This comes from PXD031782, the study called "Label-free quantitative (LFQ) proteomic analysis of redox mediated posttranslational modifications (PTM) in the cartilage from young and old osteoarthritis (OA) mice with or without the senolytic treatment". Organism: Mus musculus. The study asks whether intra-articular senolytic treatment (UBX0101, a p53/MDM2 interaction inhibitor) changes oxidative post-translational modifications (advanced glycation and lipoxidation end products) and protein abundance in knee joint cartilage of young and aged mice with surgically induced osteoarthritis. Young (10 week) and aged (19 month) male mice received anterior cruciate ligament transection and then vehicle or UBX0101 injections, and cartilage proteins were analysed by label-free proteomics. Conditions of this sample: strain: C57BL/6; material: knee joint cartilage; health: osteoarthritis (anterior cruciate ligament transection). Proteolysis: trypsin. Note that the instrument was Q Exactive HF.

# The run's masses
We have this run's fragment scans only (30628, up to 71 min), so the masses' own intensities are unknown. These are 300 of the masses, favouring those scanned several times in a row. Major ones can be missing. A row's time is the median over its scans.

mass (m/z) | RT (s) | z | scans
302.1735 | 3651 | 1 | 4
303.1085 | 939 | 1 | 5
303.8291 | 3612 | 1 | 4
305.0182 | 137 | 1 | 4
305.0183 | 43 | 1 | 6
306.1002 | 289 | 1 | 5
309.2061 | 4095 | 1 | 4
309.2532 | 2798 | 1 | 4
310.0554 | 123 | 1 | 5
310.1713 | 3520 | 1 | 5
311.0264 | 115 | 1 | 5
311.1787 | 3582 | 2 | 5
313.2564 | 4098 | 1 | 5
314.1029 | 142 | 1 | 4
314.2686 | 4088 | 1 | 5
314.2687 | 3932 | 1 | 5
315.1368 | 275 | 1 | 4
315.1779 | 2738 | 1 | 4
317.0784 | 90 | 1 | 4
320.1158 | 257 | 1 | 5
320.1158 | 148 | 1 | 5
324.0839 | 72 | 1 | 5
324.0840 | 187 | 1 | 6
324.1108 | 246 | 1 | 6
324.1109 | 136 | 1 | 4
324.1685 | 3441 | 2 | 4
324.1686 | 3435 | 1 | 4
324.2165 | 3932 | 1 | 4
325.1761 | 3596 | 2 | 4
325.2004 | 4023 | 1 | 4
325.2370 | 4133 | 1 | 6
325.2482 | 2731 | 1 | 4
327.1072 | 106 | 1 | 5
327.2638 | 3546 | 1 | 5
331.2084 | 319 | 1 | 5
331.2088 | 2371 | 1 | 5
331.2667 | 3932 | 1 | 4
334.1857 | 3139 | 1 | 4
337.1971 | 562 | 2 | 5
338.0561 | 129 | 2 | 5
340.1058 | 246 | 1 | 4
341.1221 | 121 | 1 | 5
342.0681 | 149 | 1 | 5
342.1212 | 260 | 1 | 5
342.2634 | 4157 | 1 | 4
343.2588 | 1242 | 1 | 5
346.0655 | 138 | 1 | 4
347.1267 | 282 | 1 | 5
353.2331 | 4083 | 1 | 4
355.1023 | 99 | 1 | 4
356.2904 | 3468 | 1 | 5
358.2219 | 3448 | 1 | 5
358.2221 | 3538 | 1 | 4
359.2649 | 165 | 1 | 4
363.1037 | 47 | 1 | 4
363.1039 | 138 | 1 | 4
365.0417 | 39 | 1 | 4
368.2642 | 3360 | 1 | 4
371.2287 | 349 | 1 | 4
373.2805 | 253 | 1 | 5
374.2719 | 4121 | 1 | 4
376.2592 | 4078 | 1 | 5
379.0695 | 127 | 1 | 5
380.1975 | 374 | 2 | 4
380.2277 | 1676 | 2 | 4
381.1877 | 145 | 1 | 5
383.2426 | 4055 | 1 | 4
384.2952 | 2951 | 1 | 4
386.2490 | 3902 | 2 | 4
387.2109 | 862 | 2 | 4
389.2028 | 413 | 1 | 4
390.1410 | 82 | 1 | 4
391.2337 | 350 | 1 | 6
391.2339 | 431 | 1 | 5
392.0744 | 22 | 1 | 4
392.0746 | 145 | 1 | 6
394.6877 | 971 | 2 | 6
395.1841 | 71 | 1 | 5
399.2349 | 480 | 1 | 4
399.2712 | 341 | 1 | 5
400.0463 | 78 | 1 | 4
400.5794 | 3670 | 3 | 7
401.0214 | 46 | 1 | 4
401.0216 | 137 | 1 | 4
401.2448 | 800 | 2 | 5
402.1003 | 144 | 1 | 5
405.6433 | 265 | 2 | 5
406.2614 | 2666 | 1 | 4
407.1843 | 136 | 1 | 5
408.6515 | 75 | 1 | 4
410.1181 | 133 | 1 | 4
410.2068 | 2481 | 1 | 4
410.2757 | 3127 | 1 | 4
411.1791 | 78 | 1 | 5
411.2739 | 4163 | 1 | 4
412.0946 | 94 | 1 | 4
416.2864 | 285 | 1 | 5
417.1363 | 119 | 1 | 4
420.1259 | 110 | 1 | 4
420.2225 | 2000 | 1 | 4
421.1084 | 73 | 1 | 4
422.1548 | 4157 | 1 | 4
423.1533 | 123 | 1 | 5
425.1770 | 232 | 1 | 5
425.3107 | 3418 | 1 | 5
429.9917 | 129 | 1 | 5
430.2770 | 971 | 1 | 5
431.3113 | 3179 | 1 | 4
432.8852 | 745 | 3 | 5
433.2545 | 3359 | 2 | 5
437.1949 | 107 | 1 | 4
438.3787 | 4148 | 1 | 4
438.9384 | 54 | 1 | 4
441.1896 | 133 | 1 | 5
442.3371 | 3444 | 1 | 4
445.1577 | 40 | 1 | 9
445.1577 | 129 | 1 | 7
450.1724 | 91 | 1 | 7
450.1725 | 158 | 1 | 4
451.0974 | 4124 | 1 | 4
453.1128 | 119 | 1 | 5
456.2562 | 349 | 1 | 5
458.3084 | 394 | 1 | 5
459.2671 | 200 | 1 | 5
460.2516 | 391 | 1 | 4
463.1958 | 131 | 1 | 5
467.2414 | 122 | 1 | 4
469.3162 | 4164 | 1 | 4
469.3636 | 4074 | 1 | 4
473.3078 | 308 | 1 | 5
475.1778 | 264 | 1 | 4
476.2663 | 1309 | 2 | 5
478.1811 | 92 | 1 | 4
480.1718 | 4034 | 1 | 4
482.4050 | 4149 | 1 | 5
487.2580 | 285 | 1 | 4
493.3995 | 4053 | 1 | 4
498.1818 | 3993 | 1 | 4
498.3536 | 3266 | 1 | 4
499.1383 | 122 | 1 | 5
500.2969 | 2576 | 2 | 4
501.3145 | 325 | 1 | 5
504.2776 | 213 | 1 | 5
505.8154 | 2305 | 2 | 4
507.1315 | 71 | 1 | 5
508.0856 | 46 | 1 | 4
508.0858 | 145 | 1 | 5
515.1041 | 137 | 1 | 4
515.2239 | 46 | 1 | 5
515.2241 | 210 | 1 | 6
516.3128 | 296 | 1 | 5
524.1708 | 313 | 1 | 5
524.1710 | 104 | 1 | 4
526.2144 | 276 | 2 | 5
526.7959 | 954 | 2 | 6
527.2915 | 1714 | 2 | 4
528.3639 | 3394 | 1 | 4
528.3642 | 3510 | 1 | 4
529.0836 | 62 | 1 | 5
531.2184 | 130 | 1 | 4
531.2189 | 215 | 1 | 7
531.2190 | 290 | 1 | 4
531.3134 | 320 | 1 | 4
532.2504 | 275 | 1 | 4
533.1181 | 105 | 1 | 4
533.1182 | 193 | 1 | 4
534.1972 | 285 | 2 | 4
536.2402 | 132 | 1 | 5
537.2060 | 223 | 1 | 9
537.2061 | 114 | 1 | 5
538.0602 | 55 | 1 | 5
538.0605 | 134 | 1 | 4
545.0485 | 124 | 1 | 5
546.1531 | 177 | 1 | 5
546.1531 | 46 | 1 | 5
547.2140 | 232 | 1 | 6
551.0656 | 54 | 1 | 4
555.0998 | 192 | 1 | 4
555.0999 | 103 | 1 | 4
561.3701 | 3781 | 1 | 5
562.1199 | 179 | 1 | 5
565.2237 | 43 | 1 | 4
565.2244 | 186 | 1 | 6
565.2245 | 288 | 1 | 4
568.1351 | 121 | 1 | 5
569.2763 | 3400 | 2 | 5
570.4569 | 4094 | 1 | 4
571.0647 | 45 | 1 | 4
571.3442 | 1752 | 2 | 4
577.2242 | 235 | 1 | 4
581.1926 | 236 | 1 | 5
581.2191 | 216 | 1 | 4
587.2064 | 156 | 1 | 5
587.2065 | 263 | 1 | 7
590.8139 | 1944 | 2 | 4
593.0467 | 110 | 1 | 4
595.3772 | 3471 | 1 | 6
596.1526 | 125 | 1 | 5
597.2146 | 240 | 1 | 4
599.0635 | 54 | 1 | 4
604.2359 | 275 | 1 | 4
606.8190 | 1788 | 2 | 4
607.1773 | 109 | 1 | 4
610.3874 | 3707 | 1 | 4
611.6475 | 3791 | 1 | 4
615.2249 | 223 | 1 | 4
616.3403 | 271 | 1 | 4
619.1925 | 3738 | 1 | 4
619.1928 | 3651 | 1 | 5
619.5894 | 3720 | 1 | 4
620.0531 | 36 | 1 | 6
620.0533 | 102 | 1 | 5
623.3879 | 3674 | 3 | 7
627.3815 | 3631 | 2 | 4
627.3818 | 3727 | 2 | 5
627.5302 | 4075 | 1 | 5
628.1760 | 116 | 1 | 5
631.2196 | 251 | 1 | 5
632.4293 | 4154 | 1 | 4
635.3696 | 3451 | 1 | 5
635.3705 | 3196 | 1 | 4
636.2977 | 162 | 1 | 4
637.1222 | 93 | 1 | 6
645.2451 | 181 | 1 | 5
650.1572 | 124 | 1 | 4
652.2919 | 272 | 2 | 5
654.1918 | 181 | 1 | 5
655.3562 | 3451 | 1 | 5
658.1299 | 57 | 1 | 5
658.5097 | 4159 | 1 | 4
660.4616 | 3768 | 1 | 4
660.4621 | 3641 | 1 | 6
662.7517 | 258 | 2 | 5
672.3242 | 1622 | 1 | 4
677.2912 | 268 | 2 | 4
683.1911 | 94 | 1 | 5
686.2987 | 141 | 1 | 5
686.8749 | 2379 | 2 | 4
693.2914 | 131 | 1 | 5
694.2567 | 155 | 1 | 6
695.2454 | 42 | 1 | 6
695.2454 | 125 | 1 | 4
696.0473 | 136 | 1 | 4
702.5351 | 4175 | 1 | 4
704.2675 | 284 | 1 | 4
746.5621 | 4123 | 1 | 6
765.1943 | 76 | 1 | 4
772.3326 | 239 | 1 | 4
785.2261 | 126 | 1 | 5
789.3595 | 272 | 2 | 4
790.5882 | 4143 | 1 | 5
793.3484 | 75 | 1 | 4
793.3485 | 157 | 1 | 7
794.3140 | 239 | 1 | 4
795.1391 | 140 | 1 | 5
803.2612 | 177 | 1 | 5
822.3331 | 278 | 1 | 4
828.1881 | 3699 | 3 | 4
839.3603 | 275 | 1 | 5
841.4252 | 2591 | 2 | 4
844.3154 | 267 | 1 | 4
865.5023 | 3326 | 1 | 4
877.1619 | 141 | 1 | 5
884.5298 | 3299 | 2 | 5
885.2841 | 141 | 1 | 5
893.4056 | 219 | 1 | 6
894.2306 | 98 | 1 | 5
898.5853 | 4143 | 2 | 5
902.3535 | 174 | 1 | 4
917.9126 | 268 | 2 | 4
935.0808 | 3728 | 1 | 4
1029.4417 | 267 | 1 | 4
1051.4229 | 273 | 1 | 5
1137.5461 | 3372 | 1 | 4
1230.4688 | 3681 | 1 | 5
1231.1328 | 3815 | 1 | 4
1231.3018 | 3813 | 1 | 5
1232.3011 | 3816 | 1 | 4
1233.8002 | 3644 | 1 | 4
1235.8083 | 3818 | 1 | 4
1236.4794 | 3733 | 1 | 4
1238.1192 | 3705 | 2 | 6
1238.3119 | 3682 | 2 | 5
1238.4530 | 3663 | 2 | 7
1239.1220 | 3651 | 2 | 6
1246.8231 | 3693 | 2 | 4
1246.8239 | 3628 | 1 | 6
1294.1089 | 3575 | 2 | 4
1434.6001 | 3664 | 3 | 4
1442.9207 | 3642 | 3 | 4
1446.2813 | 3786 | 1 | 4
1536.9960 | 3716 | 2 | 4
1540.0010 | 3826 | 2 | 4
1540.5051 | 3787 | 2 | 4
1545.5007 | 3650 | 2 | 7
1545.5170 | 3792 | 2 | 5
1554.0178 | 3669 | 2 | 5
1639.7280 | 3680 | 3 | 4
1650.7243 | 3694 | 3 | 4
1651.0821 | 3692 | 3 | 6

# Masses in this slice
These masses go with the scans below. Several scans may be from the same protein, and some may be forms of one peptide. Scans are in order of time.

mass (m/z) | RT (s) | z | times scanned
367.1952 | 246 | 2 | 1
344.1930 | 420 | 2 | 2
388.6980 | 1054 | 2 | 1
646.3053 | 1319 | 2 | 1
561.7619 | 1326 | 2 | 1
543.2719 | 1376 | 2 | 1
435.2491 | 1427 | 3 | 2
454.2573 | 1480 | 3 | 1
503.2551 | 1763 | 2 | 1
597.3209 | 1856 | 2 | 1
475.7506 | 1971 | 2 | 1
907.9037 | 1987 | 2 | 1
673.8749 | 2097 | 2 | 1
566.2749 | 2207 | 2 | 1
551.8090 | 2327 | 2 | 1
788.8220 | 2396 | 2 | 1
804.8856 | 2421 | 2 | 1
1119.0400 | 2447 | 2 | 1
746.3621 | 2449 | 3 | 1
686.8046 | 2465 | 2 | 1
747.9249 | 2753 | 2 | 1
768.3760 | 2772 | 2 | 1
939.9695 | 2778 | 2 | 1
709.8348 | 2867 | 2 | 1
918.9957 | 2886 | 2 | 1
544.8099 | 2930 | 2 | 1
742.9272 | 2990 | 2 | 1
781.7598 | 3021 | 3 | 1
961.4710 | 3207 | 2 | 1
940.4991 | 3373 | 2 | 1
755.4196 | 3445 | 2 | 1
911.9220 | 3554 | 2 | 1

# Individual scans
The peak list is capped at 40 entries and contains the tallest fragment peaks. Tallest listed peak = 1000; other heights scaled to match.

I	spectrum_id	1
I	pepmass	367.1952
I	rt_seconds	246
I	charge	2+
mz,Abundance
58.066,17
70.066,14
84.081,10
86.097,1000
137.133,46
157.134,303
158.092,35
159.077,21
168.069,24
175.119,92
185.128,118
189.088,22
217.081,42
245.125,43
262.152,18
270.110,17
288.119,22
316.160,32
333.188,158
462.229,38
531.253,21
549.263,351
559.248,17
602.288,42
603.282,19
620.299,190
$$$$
Sequence: IASEASR [99%]
From: Histone H2B type 1-F/J/L (H2bc7, P10853) (or a close relative)
Peak identities:
86.097 Imm-L/I
549.263 y5
157.134 a2
620.299 y6
333.188 y3
185.128 b2
175.119 y1
245.125 y2-NH3
602.288 y6-H2O
217.081 SE internal
462.229 y4
158.092 y1-NH3
316.160 y3-NH3
288.119 ASE internal
189.088 SE-CO internal
531.253 y5-H2O
159.077 AS internal
262.152 y2
270.110 ASE-H2O internal

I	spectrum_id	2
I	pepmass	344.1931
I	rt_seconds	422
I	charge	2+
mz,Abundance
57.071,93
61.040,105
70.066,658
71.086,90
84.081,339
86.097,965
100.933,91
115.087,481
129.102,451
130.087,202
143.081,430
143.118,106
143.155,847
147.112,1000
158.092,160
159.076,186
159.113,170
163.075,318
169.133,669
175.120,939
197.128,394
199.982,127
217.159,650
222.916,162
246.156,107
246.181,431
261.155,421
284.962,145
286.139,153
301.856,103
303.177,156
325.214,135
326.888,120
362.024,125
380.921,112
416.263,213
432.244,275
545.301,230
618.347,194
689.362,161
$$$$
Sequence: AAELGAR [98%]
From: Glutathione reductase, mitochondrial (Gsr, P47791)
Peak identities:
86.097 Imm-L/I
175.120 y1
115.087 a2
143.081 b2
545.301 y5
416.263 y4
158.092 y1-NH3
303.177 y3
246.156 y2

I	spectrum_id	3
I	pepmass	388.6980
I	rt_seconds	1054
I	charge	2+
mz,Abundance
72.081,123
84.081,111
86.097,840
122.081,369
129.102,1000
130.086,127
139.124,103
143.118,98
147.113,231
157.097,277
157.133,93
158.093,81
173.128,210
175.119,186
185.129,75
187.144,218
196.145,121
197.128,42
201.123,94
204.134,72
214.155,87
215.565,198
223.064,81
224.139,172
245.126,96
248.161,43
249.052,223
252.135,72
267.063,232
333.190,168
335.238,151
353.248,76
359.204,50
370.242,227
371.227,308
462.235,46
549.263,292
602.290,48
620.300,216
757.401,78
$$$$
Relative to scan 1, the neutral mass is about 43.01 Da heavier. Recurring here: scan 1's y1, y3, y4, y5 and y6.
Sequence: (+43.01)-IASEASR [90%]
From: Histone H2B type 1-F/J/L (H2bc7, P10853) (or a close relative)
Peak identities:
129.102 a1
86.097 Imm-L/I
549.263 y5
157.097 b1
620.300 y6
175.119 y1
333.190 y3
245.126 y2-NH3
158.093 y1-NH3
602.290 b6
462.235 y4

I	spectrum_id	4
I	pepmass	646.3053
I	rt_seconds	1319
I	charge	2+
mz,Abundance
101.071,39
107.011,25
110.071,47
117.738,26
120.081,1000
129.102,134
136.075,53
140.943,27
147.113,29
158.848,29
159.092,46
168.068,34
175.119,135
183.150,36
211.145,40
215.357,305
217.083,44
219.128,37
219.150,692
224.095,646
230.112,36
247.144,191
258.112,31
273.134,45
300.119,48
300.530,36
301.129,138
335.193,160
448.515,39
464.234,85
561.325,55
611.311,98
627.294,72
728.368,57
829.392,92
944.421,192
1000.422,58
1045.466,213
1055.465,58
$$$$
Sequence: VFTDTTYESTK [99%]
From: Myosin-binding protein C, fast-type (Mybpc2, Q5XKE0)
Peak identities:
120.081 Imm-F
219.150 a2
1045.466 y9
944.421 y8
247.144 b2
335.193 y3
129.102 y1-H2O
829.392 y7
464.234 y4
627.294 y5
136.075 Imm-Y
217.083 TD internal
147.113 y1

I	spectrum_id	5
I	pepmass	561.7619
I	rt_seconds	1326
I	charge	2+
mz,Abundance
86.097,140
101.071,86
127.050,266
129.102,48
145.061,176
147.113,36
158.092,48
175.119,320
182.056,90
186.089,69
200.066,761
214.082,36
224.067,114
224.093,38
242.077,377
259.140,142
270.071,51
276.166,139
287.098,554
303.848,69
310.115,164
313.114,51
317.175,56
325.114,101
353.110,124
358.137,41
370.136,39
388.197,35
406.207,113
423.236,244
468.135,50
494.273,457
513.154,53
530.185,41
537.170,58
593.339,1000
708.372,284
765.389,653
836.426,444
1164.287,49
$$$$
Sequence: (+57.02)-DNAGDVAFTR [70%]
From: Lactotransferrin (Ltf, P08071), if the peptide is right
Peak identities:
593.339 y5
765.389 y7
287.098 b2
494.273 y4
836.426 y8
175.119 y1
708.372 y6
423.236 y3
145.061 a1
259.140 y2-NH3
276.166 y2
406.207 y3-NH3
186.089 NA internal
513.154 b5-NH3
270.071 b2-NH3
158.092 y1-NH3
530.185 b5
358.137 b3

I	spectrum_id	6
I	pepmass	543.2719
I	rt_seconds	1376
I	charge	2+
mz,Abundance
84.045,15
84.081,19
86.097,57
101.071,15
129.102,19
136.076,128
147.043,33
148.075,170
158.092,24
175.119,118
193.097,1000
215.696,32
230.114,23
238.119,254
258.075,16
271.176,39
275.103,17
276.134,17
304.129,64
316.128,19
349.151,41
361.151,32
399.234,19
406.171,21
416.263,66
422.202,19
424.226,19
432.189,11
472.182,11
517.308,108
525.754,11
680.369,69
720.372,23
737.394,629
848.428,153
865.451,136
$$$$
Sequence: (+57.02)-YQGYTGALR [85%]
From: Lactotransferrin (Ltf, P08071)
Peak identities:
193.097 a1
737.394 y7
848.428 y8-NH3
865.451 y8
136.076 Imm-Y
175.119 y1
517.308 y5
680.369 y6
416.263 y4
86.097 Imm-L/I
349.151 b2
271.176 y2-NH3
158.092 y1-NH3
230.114 TGA internal
720.372 y7-NH3
406.171 b3
399.234 y4-NH3
424.226 y8-H2O²⁺
84.045 Imm-Q-NH3
101.071 Imm-Q

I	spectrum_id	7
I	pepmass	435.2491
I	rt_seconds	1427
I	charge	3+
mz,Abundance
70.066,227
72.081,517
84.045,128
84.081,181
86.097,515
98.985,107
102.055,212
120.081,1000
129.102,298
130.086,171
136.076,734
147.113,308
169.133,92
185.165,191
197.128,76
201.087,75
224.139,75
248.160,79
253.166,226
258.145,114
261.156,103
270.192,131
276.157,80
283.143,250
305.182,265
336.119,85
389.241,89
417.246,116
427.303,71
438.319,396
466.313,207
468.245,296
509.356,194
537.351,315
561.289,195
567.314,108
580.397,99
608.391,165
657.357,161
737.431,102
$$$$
Sequence: LRPVAAEVYGTK [99%]
From: Lactotransferrin (Ltf, P08071)
Peak identities:
136.076 Imm-Y
72.081 Imm-V
86.097 Imm-L/I
438.319 a4
537.351 b5
147.113 y1
129.102 y1-H2O
468.245 y4
305.182 y3
70.066 Imm-P
253.166 b2-NH3
102.055 Imm-E
466.313 b4
509.356 a5
84.081 Imm-K-NH3
130.086 y1-NH3
608.391 b6
270.192 b2
84.045 Imm-E-H2O
567.314 y5
737.431 b7
580.397 a6
169.133 PV-CO internal
248.160 y2
197.128 PV internal
201.087 AE internal

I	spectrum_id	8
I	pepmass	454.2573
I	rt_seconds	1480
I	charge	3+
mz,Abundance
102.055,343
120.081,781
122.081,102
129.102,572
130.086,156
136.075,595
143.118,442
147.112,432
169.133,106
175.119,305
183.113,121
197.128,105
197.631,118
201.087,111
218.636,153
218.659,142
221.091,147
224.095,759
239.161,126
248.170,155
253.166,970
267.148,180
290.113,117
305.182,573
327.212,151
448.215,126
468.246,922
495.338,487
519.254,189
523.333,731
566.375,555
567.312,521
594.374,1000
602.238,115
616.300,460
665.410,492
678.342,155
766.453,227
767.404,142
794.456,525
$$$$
Relative to scan 7, the neutral mass is about 57.02 Da heavier. The peaks in common include scan 7's y1, y3, y4 and y5. Moved by the same mass: that scan's b2 to 327.212, b4 to 523.333, b5 to 594.374, b6 to 665.410, b7 to 794.456.
Sequence: (+57.02)-LRPVAAEVYGTK [65%]
From: Lactotransferrin (Ltf, P08071), if the peptide is right
Peak identities:
594.374 b5
253.166 b4-H2O²⁺
468.246 y4
523.333 b4
136.075 Imm-Y
305.182 y3
129.102 y1-H2O
566.375 a5
794.456 b7
567.312 y5
665.410 b6
495.338 a4
143.118 a1
147.112 y1
102.055 Imm-E
766.453 a7
130.086 y1-NH3
678.342 y6-H2O
327.212 b2
221.091 YG internal
767.404 y7
201.087 AE internal
169.133 PV-CO internal
197.128 PV internal

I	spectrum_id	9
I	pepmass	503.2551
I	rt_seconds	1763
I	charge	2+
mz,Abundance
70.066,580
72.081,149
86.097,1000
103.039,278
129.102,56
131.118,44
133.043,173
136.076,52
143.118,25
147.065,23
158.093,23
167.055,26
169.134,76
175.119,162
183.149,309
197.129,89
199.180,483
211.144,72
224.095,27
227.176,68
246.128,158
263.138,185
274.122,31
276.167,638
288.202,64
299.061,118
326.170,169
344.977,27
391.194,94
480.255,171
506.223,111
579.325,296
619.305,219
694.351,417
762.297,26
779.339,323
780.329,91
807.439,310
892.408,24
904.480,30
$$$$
Sequence: LLC(+57.02)LDDTR [99%]
From: Lactotransferrin (Ltf, P08071)
Peak identities:
86.097 Imm-L/I
276.167 y2
199.180 a2
779.339 y6
619.305 y5
133.043 Imm-C(cam)
175.119 y1
246.128 LC(+57.02)-CO internal
506.223 y4
391.194 y3
227.176 b2
274.122 LC(+57.02) internal
158.093 y1-NH3

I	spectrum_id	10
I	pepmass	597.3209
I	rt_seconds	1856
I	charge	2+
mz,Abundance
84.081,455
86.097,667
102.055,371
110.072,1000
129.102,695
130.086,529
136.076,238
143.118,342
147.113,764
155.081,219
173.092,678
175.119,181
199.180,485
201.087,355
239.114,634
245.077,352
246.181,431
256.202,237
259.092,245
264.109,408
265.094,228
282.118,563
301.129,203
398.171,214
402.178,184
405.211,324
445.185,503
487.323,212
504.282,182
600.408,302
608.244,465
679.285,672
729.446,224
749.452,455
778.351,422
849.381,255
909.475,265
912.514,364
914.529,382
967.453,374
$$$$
Sequence: (+43.01)-THYYAVAVVK [90%]
From: Lactotransferrin (Ltf, P08071)
Peak identities:
110.072 Imm-H
147.113 y1
129.102 y1-H2O
679.285 b5
282.118 b2
130.086 y1-NH3
445.185 b3
608.244 b4
84.081 Imm-K-NH3
749.452 y7
246.181 y2
778.351 b6
264.109 b2-H2O
912.514 y8
405.211 YAVA internal
849.381 b7
136.076 Imm-Y
398.171 YYA internal
301.129 HY internal

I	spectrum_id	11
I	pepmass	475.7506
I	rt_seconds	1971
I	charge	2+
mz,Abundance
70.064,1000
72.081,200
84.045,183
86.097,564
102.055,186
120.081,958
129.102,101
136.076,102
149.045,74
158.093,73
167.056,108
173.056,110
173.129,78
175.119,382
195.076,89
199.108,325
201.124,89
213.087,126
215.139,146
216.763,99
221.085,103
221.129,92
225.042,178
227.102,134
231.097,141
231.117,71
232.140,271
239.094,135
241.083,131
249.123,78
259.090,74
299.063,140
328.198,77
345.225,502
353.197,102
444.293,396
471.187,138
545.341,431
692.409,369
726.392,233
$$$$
Sequence: EEFTVLGR [99%]
From: Fin bud initiation factor homolog (Fibin, Q9CQS3)
Peak identities:
120.081 Imm-F
86.097 Imm-L/I
345.225 y3
545.341 y5
444.293 y4
175.119 y1
692.409 y6
232.140 y2
72.081 Imm-V
102.055 a1
84.045 Imm-E-H2O
231.097 a2
241.083 b2-H2O
221.129 FT-CO internal
201.124 TV internal
173.129 TV-CO internal
249.123 FT internal
328.198 y3-NH3
259.090 b2
158.093 y1-NH3

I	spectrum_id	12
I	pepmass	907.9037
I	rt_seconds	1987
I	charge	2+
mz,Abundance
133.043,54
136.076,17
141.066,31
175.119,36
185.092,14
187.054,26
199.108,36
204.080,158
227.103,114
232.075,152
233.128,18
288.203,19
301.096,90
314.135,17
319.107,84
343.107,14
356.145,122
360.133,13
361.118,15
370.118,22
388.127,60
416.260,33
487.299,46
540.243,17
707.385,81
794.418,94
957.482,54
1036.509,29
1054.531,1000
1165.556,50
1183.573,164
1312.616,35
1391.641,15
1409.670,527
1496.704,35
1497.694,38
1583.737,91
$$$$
Sequence: C(+57.02)ASSPEEPYSGYAGALR [99%]
From: Lactotransferrin (Ltf, P08071)
Peak identities:
1054.531 y10
1409.670 y13
1183.573 y11
204.080 a2
232.075 b2
356.145 PEE internal
227.103 PE internal
794.418 y8
1583.737 y15
301.096 b3-H2O
319.107 b3
707.385 y7
388.127 b4-H2O
957.482 y9
133.043 a1
1165.556 y11-H2O
487.299 y5
1497.694 y14 M+1
199.108 PE-CO internal
175.119 y1
1496.704 y14
1312.616 y12
416.260 y4
288.203 y2
136.076 Imm-Y
314.135 SPE internal
185.092 SP internal

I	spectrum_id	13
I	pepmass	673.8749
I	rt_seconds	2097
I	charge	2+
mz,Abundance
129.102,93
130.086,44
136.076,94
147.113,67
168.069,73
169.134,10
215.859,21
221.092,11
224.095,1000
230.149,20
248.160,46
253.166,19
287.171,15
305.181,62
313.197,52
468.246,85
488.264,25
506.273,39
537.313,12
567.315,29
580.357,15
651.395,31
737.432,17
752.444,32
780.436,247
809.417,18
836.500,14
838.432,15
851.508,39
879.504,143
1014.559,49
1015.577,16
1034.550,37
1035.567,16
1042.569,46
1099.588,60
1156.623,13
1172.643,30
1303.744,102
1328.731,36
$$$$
Against scan 7, this peptide measures about 43.01 Da heavier. Recurring here: that scan's y1, y2, y3, y4 and y5. Moved by the same mass: scan 7's b2 to 313.197, b5 to 580.357, b6 to 651.395, b7 to 780.436.
Sequence: (+43.01)-LRPVAAEVYGTK [80%]
From: Lactotransferrin (Ltf, P08071), if the peptide is right
Peak identities:
780.436 b7
879.504 b8
136.076 Imm-Y
129.102 a1
468.246 y4
147.113 y1
305.181 y3
1099.588 b10
313.197 b2
1042.569 b9
248.160 y2
130.086 y1-NH3
851.508 a8
1034.550 y10
752.444 a7
651.395 b6
1172.643 y11-H2O
567.315 y5
230.149 y2-H2O
287.171 y3-H2O
580.357 b5
838.432 y8
221.092 YG internal

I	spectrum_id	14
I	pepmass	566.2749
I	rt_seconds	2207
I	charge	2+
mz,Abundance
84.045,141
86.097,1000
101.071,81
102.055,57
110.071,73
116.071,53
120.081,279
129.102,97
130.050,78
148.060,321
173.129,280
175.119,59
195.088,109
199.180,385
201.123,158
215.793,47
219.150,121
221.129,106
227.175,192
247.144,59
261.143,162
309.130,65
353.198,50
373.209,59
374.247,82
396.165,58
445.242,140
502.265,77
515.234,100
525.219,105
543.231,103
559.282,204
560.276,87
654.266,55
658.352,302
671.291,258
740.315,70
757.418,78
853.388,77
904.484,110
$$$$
Sequence: GHNSFQISLE [99%]
From: Murinoglobulin-1 (Mug1, P28665) (or a close relative)
Peak identities:
86.097 Imm-L/I
148.060 y1
173.129 IS-CO internal
120.081 Imm-F
671.291 b6
261.143 y2
201.123 IS internal
84.045 Imm-E-H2O
195.088 b2
525.219 b5-H2O
543.231 b5
515.234 a5
101.071 Imm-Q
130.050 y1-H2O
853.388 b8-H2O
110.071 Imm-H
309.130 b3
396.165 b4
102.055 Imm-E
654.266 b6-NH3

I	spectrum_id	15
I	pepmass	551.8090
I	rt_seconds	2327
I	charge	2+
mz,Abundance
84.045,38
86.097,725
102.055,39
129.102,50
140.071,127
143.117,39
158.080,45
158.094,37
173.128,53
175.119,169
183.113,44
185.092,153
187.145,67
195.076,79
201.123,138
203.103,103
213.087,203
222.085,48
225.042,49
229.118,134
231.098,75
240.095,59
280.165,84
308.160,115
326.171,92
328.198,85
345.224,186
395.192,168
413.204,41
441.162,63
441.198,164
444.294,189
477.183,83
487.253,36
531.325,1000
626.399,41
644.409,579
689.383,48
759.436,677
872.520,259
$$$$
Sequence: ETLDISVGLR [99%]
From: Fin bud initiation factor homolog (Fibin, Q9CQS3)
Peak identities:
531.325 y5
86.097 Imm-L/I
759.436 y7
644.409 y6
872.520 y8
213.087 b2-H2O
444.294 y4
345.224 y3
175.119 y1
441.198 b4-H2O
201.123 IS internal
229.118 LD internal
203.103 a2
326.171 b3-H2O
328.198 y3-NH3
231.098 b2
173.128 IS-CO internal
183.113 IS-H2O internal
626.399 y6-H2O
102.055 a1
84.045 Imm-E-H2O
158.094 y1-NH3

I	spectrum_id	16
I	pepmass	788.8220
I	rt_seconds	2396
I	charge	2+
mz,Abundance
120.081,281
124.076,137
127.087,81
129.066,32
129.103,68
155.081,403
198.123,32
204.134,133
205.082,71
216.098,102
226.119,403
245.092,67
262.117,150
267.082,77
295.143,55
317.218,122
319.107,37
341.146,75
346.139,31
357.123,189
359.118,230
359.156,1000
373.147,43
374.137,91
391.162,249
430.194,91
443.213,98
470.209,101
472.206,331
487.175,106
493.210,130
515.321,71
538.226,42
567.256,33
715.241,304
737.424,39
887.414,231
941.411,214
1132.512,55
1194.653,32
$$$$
Sequence: FNEFFSQSC(+57.02)APGAD [90%]
From: Lactotransferrin (Ltf, P08071)
Peak identities:
359.156 y4
226.119 APG internal
120.081 Imm-F
391.162 b3
262.117 b2
430.194 y5
374.137 b3-NH3
341.146 y4-H2O
205.082 y2
245.092 b2-NH3
373.147 b3-H2O
538.226 b4
319.107 SC(+57.02)A internal

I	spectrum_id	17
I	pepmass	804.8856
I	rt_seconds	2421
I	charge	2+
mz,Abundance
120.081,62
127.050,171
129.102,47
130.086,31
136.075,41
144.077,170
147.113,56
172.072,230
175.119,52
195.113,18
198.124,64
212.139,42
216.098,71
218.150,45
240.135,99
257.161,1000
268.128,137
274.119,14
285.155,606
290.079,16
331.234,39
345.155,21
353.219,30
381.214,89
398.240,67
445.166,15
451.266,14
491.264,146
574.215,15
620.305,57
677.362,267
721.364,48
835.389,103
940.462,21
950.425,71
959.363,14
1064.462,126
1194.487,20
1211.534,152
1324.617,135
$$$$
Sequence: (+57.02)-NLLFNDNTEC(+57.02)LAK [75%]
From: Lactotransferrin (Ltf, P08071), if the peptide is right
Peak identities:
257.161 a2
285.155 b2
172.072 b1
144.077 a1
1211.534 y10
491.264 y4
268.128 b2-NH3
1324.617 y11
1064.462 y9
835.389 y7
381.214 b3-NH3
950.425 y8
216.098 NT internal
398.240 b3
120.081 Imm-F
620.305 y5
147.113 y1
129.102 y1-H2O
218.150 y2
331.234 y3
130.086 y1-NH3
290.079 EC(+57.02) internal
445.166 NDNT internal
274.119 C(+57.02)L internal

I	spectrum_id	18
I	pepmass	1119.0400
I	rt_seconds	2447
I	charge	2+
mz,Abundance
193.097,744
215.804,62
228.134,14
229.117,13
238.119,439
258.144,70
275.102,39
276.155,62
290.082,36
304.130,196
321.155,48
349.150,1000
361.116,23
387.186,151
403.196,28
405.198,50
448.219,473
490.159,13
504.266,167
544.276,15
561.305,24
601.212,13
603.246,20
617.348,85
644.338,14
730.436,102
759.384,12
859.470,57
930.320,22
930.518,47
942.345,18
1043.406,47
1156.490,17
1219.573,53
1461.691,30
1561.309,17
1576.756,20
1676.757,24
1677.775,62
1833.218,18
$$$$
Sequence: (+57.02)-YQVITNGGQC(+57.02)EAELIVEEK [75%]
From: Myosin-binding protein C, fast-type (Mybpc2, Q5XKE0), if the peptide is right
Peak identities:
349.150 b2
193.097 a1
448.219 b3
504.266 y4
387.186 y3-H2O
730.436 y6
617.348 y5
258.144 y2-H2O
276.155 y2
859.470 y7
1219.573 y10
405.198 y3
321.155 a2
930.518 y8
290.082 C(+57.02)E internal
1461.691 y13
561.305 b4
1676.757 y15
361.116 C(+57.02)EA internal
544.276 b4-NH3
228.134 QV internal
644.338 b5-H2O
229.117 VE internal
490.159 C(+57.02)EAE internal

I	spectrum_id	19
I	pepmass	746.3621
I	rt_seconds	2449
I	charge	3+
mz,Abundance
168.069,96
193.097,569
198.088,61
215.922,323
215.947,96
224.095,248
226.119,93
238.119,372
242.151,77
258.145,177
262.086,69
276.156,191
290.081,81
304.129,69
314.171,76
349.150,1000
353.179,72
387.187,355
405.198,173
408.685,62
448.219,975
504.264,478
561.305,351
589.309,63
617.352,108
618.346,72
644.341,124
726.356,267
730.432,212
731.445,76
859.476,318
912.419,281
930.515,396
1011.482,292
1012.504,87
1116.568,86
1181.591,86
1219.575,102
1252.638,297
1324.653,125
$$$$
Sequence: (+57.02)-YQVITNGGQC(+57.02)EAELIVEEK [75%]
From: Myosin-binding protein C, fast-type (Mybpc2, Q5XKE0), if the peptide is right
Peak identities:
349.150 b2
448.219 b3
193.097 a1
504.264 y4
930.515 y8
387.187 y3-H2O
561.305 b4
859.476 y7
730.432 y6
276.156 y2
258.145 y2-H2O
405.198 y3
644.341 b5-H2O
617.352 y5
290.081 C(+57.02)E internal
314.171 AEL internal
262.086 C(+57.02)E-CO internal

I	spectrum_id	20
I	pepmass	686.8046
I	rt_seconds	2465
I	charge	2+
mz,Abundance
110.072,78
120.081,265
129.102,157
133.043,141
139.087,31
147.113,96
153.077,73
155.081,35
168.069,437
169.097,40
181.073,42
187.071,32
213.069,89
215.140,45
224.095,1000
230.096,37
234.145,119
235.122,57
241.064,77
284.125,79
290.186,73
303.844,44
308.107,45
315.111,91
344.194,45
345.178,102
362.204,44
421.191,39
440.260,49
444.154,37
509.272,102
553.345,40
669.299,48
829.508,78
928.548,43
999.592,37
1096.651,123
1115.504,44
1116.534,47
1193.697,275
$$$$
Sequence: C(+57.02)PGEFC(+57.02)LFQSK [99%]
From: Lactotransferrin (Ltf, P08071)
Peak identities:
120.081 Imm-F
129.102 y1-H2O
133.043 a1
234.145 y2
345.178 y3-NH3
509.272 y4
147.113 y1
315.111 b3
284.125 PGE internal
344.194 y3-H2O
362.204 y3
421.191 FC(+57.02)L internal
230.096 a2
444.154 b4

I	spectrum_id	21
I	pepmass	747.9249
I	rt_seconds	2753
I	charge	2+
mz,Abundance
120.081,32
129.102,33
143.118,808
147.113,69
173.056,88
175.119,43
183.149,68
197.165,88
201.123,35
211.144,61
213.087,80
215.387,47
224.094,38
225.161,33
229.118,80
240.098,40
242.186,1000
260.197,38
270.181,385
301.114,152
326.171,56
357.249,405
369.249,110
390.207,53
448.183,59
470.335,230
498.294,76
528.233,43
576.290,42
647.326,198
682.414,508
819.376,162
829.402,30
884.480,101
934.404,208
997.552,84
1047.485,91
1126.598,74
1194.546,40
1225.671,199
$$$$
Sequence: (+57.02)-LVVEISDPDLPLK [70%]
From: Myosin-binding protein C, fast-type (Mybpc2, Q5XKE0), if the peptide is right
Peak identities:
242.186 a2
143.118 a1
682.414 y6
357.249 y3
270.181 b2
470.335 y4
1225.671 y11
369.249 b3
884.480 y8
997.552 y9
213.087 DP internal
229.118 VE internal
498.294 b4
1126.598 y10
147.113 y1
183.149 LP-CO internal
211.144 LP internal
326.171 PDL internal
260.197 y2
201.123 IS internal
129.102 y1-H2O

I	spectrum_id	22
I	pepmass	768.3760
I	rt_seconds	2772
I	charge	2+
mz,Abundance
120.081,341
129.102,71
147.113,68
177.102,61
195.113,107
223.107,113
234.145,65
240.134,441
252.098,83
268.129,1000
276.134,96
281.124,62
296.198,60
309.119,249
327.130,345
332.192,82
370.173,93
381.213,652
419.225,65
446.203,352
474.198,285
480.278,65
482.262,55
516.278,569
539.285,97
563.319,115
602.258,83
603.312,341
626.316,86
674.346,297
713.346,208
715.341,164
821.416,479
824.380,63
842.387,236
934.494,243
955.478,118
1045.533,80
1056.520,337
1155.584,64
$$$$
Sequence: (-17.03)-QASGFQLFASPSGQK [99%]
From: Lactotransferrin (Ltf, P08071)
Peak identities:
516.278 y5
821.416 y8
446.203 a5
327.130 b4
120.081 Imm-F
603.312 y6
674.346 y7
474.198 b5
309.119 b4-H2O
934.494 y9
715.341 b7
276.134 FQ internal
370.173 PSGQ internal
602.258 b6
252.098 b3-H2O
332.192 y3
1045.533 y10-NH3
129.102 y1-H2O
147.113 y1
419.225 y4

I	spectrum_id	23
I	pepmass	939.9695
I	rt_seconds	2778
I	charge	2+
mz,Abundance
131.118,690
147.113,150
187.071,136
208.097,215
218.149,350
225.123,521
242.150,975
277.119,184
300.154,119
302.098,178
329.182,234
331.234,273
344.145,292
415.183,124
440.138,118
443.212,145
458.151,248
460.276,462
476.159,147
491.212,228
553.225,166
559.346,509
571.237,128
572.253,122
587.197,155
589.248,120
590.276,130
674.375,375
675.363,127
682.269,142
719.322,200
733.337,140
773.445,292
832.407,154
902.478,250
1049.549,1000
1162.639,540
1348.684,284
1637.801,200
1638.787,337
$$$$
Sequence: LQSSDGEIFEVDVEIAK [99%]
From: S-phase kinase-associated protein 1 (Skp1, Q9WTX5)
Peak identities:
1049.549 y9
242.150 b2
1162.639 y10
225.123 b2-NH3
559.346 y5
460.276 y4
674.375 y6
218.149 y2
344.145 EVD internal
773.445 y7
1348.684 y12
331.234 y3
902.478 y8
329.182 b3
491.212 FEVD internal
1637.801 y15
277.119 FE internal
302.098 DGE internal
147.113 y1
443.212 EVDV internal
187.071 GE internal
571.237 b6-NH3
415.183 DGEI internal
300.154 GEI internal

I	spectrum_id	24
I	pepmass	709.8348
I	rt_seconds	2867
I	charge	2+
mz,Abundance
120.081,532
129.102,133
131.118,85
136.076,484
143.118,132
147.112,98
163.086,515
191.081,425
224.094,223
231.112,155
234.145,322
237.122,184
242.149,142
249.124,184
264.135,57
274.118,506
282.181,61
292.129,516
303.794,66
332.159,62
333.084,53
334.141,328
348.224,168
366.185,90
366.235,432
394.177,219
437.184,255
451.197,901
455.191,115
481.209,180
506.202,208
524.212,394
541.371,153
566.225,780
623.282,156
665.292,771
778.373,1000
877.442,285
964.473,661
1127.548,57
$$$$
Sequence: (+43.01)-FTYSVLVDGC(+57.02)SK [90%]
From: Collagen alpha-2(I) chain (Col1a2, Q01149)
Peak identities:
778.373 y7
451.197 y4
566.225 y5
665.292 y6
964.473 y9
120.081 Imm-F
292.129 b2
163.086 a1
274.118 b2-H2O
136.076 Imm-Y
191.081 b1
524.212 b4-H2O
234.145 y2
877.442 y8
437.184 b3-H2O
394.177 y3
623.282 b5-H2O
129.102 y1-H2O
455.191 b3
147.112 y1
1127.548 y10
264.135 a2
333.084 DGC(+57.02) internal

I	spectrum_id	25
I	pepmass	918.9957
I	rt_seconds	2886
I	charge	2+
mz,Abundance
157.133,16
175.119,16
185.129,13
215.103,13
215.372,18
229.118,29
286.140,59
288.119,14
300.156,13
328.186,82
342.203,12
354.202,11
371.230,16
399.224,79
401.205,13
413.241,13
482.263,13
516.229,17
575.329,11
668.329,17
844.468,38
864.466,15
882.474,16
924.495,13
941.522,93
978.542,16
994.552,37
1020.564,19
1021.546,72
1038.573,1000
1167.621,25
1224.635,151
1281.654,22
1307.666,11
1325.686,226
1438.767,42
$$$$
Sequence: LDVAITGEPPPTATWLR [99%]
From: Myosin-binding protein C, fast-type (Mybpc2, Q5XKE0)
Peak identities:
1038.573 y9
1325.686 y12
1224.635 y11
941.522 y8
328.186 b3
399.224 b4
1021.546 y9-NH3
286.140 DVA internal
1438.767 y13
844.468 y7
229.118 b2
1167.621 y10
1020.564 y9-H2O
157.133 AI-CO internal
371.230 a4
175.119 y1
288.119 TGE internal
185.129 AI internal
924.495 y8-NH3
215.103 DV internal
401.205 ITGE internal
575.329 y4
1307.666 y12-H2O

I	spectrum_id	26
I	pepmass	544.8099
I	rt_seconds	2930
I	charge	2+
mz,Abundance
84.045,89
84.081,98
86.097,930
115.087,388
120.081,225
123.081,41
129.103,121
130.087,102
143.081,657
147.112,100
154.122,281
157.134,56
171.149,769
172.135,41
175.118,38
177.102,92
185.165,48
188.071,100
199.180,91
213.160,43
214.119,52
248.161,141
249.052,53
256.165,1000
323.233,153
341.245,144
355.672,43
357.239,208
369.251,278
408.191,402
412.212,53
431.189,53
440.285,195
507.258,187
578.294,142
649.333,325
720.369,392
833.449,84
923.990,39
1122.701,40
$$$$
Sequence: (+43.01)-VLLAAAVC(+57.02)TK [90%]
From: Coatomer subunit delta (Arcn1, Q5XJY5)
Peak identities:
256.165 b2
86.097 Imm-L/I
143.081 b1
408.191 y3
720.369 y7
115.087 a1
649.333 y6
369.251 b3
440.285 b4
507.258 y4
578.294 y5
248.161 y2
129.103 y1-H2O
130.087 y1-NH3
147.112 y1
84.081 Imm-K-NH3
833.449 y8
214.119 AAA internal

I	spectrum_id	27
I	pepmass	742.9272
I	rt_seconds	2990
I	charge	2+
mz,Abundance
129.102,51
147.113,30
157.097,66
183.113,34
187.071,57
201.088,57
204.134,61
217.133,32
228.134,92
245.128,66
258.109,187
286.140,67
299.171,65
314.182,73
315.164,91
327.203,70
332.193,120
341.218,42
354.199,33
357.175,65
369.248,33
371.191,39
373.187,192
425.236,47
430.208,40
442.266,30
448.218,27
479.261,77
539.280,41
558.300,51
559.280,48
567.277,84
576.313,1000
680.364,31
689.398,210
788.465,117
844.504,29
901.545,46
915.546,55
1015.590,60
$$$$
Sequence: VGEALNLVIPFQGK [99%]
From: Myosin-binding protein C, fast-type (Mybpc2, Q5XKE0)
Peak identities:
576.313 y5
689.398 y6
373.187 PFQ internal
258.109 GEA internal
332.193 y3
788.465 y7
228.134 LN internal
315.164 y3-NH3
567.277 b6-NH3
479.261 y4
314.182 y3-H2O
327.203 NLV internal
286.140 b3
157.097 b2
245.128 PF internal
299.171 ALN internal
357.175 b4
204.134 y2
1015.590 y9
187.071 GE internal
201.088 EA internal
129.102 a2
901.545 y8
341.218 LNL internal
430.208 PFQG internal
371.191 GEAL internal
217.133 PF-CO internal
680.364 b7-NH3
147.113 y1

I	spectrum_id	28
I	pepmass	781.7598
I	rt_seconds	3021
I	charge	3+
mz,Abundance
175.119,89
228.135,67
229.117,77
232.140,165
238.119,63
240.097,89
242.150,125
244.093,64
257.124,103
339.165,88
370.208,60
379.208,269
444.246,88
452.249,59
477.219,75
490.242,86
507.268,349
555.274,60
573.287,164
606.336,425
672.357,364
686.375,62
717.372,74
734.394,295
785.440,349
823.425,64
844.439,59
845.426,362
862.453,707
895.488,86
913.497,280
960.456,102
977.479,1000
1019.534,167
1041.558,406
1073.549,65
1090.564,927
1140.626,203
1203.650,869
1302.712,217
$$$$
Sequence: TDKVEVLQQVLLDQQVQFGR [99%]
From: Lactotransferrin (Ltf, P08071)
Peak identities:
977.479 y8
1090.564 y9
1203.650 y10
862.453 y7
606.336 y5
1041.558 b9
672.357 b6
845.426 y7-NH3
507.268 y4
785.440 b7
734.394 y6
913.497 b8
379.208 y3
1302.712 y11
1140.626 b10
232.140 y2
573.287 b5
242.150 LQ internal
257.124 QQ internal
960.456 y8-NH3
175.119 y1
444.246 b4
490.242 y4-NH3
895.488 b8-H2O
229.117 VE internal
717.372 y6-NH3
228.135 QV internal
244.093 DQ internal
370.208 LQQ internal
555.274 b5-H2O

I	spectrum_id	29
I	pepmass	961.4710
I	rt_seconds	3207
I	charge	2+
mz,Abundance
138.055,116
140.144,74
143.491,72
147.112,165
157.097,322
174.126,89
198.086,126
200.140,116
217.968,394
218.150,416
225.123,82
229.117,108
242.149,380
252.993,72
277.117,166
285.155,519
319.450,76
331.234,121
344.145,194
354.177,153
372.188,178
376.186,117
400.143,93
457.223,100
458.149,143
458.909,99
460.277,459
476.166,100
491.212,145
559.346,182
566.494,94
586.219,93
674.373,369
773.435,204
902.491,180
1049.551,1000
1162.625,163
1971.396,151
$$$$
Compared with scan 23, the neutral mass is about 43.00 Da heavier. Recurring here: scan 23's y3, y4, y5, y6, y7, y8, y9 and y10. Shifted by that mass: scan 23's b2 to 285.155, b3 to 372.188.
Sequence: (+43.01)-LQSSDGEIFEVDVEIAK [90%]
From: S-phase kinase-associated protein 1 (Skp1, Q9WTX5)
Peak identities:
1049.551 y9
285.155 b2
460.277 y4
218.150 y2
674.373 y6
157.097 b1
773.435 y7
344.145 EVD internal
559.346 y5
902.491 y8
372.188 b3
277.117 FE internal
147.112 y1
1162.625 y10
354.177 b3-H2O
491.212 FEVD internal
331.234 y3
376.186 FEV internal
200.140 y2-H2O
229.117 EV internal

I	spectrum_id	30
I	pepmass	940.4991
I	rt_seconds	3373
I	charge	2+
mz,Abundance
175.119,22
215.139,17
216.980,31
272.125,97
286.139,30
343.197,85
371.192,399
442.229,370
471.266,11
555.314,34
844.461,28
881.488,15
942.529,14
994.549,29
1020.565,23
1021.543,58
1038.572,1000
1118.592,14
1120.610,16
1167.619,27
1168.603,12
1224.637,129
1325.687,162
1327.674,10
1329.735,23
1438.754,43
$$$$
Against scan 25, this peptide measures about 43.01 Da heavier. Shared peaks include that scan's y1, y7, y9, y10, y11 and y12. Moved by the same mass: that scan's b2 to 272.125, b3 to 371.192, b4 to 442.229.
Sequence: (+43.01)-LDVAITGEPPPTATWLR [90%]
From: Myosin-binding protein C, fast-type (Mybpc2, Q5XKE0)
Peak identities:
1038.572 y9
371.192 b3
442.229 b4
1325.687 y12
1224.637 y11
272.125 b2
343.197 a3
1021.543 y9-NH3
555.314 b5
286.139 DVA internal
844.461 y7
1167.619 y10
1020.565 y9-H2O
175.119 y1
215.139 IT internal
471.266 y8²⁺

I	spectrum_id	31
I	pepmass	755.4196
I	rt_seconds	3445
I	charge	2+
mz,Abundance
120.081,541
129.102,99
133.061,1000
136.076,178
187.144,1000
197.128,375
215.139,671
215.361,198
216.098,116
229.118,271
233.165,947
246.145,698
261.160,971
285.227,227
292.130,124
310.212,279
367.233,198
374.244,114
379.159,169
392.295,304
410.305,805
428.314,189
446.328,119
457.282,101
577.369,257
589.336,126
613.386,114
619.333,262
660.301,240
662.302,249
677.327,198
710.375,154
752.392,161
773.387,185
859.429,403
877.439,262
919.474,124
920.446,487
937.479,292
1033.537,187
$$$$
Sequence: FLITNYQGILTLN [99%]
From: Myosin-binding protein C, fast-type (Mybpc2, Q5XKE0)
Peak identities:
187.144 IT-CO internal
133.061 y1
261.160 b2
233.165 a2
246.145 y2
215.139 IT internal
120.081 Imm-F
920.446 b8-NH3
197.128 IT-H2O internal
937.479 b8
229.118 y2-NH3
1033.537 b9-NH3
136.076 Imm-Y
379.159 TNY internal
752.392 b6
589.336 b5
919.474 b8-H2O
292.130 YQ internal
216.098 TN internal
374.244 b3
457.282 b4-H2O

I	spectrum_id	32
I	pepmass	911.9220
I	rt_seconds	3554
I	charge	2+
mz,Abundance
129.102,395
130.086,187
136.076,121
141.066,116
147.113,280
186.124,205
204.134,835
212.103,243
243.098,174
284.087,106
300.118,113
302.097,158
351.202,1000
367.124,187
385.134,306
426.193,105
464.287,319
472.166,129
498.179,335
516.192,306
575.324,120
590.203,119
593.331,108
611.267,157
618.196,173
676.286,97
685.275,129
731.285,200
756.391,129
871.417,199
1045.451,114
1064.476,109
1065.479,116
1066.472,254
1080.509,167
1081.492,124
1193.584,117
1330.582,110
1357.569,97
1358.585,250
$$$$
Sequence: no peptide assigned

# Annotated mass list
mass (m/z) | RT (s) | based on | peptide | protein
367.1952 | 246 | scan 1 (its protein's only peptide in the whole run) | IASEASR | H2bc7 (or a close relative) (rests on one peptide)
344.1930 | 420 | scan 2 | AAELGAR | Gsr
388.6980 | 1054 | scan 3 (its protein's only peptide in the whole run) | (+43.01)-IASEASR | H2bc7 (or a close relative) (rests on one peptide)
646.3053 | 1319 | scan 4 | VFTDTTYESTK | Mybpc2
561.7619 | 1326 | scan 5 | (+57.02)-DNAGDVAFTR (uncertain) | Ltf, if the peptide is right
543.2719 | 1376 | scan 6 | (+57.02)-YQGYTGALR | Ltf
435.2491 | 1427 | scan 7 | LRPVAAEVYGTK | Ltf
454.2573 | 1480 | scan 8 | (+57.02)-LRPVAAEVYGTK (uncertain) | Ltf, if the peptide is right
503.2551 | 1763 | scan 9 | LLC(+57.02)LDDTR | Ltf
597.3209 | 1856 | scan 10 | (+43.01)-THYYAVAVVK | Ltf
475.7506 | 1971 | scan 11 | EEFTVLGR | Fibin
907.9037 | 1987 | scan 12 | C(+57.02)ASSPEEPYSGYAGALR | Ltf
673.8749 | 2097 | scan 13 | (+43.01)-LRPVAAEVYGTK (uncertain) | Ltf, if the peptide is right
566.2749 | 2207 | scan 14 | GHNSFQISLE | Mug1 (or a close relative)
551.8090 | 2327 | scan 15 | ETLDISVGLR | Fibin
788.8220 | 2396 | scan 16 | FNEFFSQSC(+57.02)APGAD | Ltf
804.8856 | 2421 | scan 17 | (+57.02)-NLLFNDNTEC(+57.02)LAK (uncertain) | Ltf, if the peptide is right
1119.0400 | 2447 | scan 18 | (+57.02)-YQVITNGGQC(+57.02)EAELIVEEK (uncertain) | Mybpc2, if the peptide is right
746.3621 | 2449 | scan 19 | (+57.02)-YQVITNGGQC(+57.02)EAELIVEEK (uncertain) | Mybpc2, if the peptide is right
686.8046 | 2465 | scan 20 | C(+57.02)PGEFC(+57.02)LFQSK | Ltf
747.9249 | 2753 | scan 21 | (+57.02)-LVVEISDPDLPLK (uncertain) | Mybpc2, if the peptide is right
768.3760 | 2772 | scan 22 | (-17.03)-QASGFQLFASPSGQK | Ltf
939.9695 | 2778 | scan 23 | LQSSDGEIFEVDVEIAK | Skp1
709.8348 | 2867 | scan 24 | (+43.01)-FTYSVLVDGC(+57.02)SK | Col1a2
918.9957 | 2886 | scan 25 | LDVAITGEPPPTATWLR | Mybpc2
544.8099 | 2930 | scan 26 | (+43.01)-VLLAAAVC(+57.02)TK | Arcn1
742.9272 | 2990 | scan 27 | VGEALNLVIPFQGK | Mybpc2
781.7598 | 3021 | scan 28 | TDKVEVLQQVLLDQQVQFGR | Ltf
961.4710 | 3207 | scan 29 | (+43.01)-LQSSDGEIFEVDVEIAK | Skp1
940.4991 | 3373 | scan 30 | (+43.01)-LDVAITGEPPPTATWLR | Mybpc2
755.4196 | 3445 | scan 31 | FLITNYQGILTLN | Mybpc2
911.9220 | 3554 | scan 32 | unlabelled | -

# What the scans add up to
- Scans 4, 25, 27, 30 and 31: 4 peptides of Myosin-binding protein C, fast-type (Mybpc2, Q5XKE0). These scans cover residues 559-575, 687-697, 849-862 and 1089-1101 of its 1136 residues. Scans 18, 19 and 21 may belong here too.
- Scans 6, 7, 9, 10, 12, 16, 20, 22 and 28: 9 peptides of Lactotransferrin (Ltf, P08071). These scans cover residues 92-103, 108-117, 199-215, 300-314, 501-514, 541-549, 589-596, 619-638 and 643-653 of its 707 residues. Scans 5, 8, 13 and 17 may belong here too.
- Scans 11 and 15: 2 peptides of Fin bud initiation factor homolog (Fibin, Q9CQS3). These scans cover residues 82-89 and 175-184 of its 217 residues.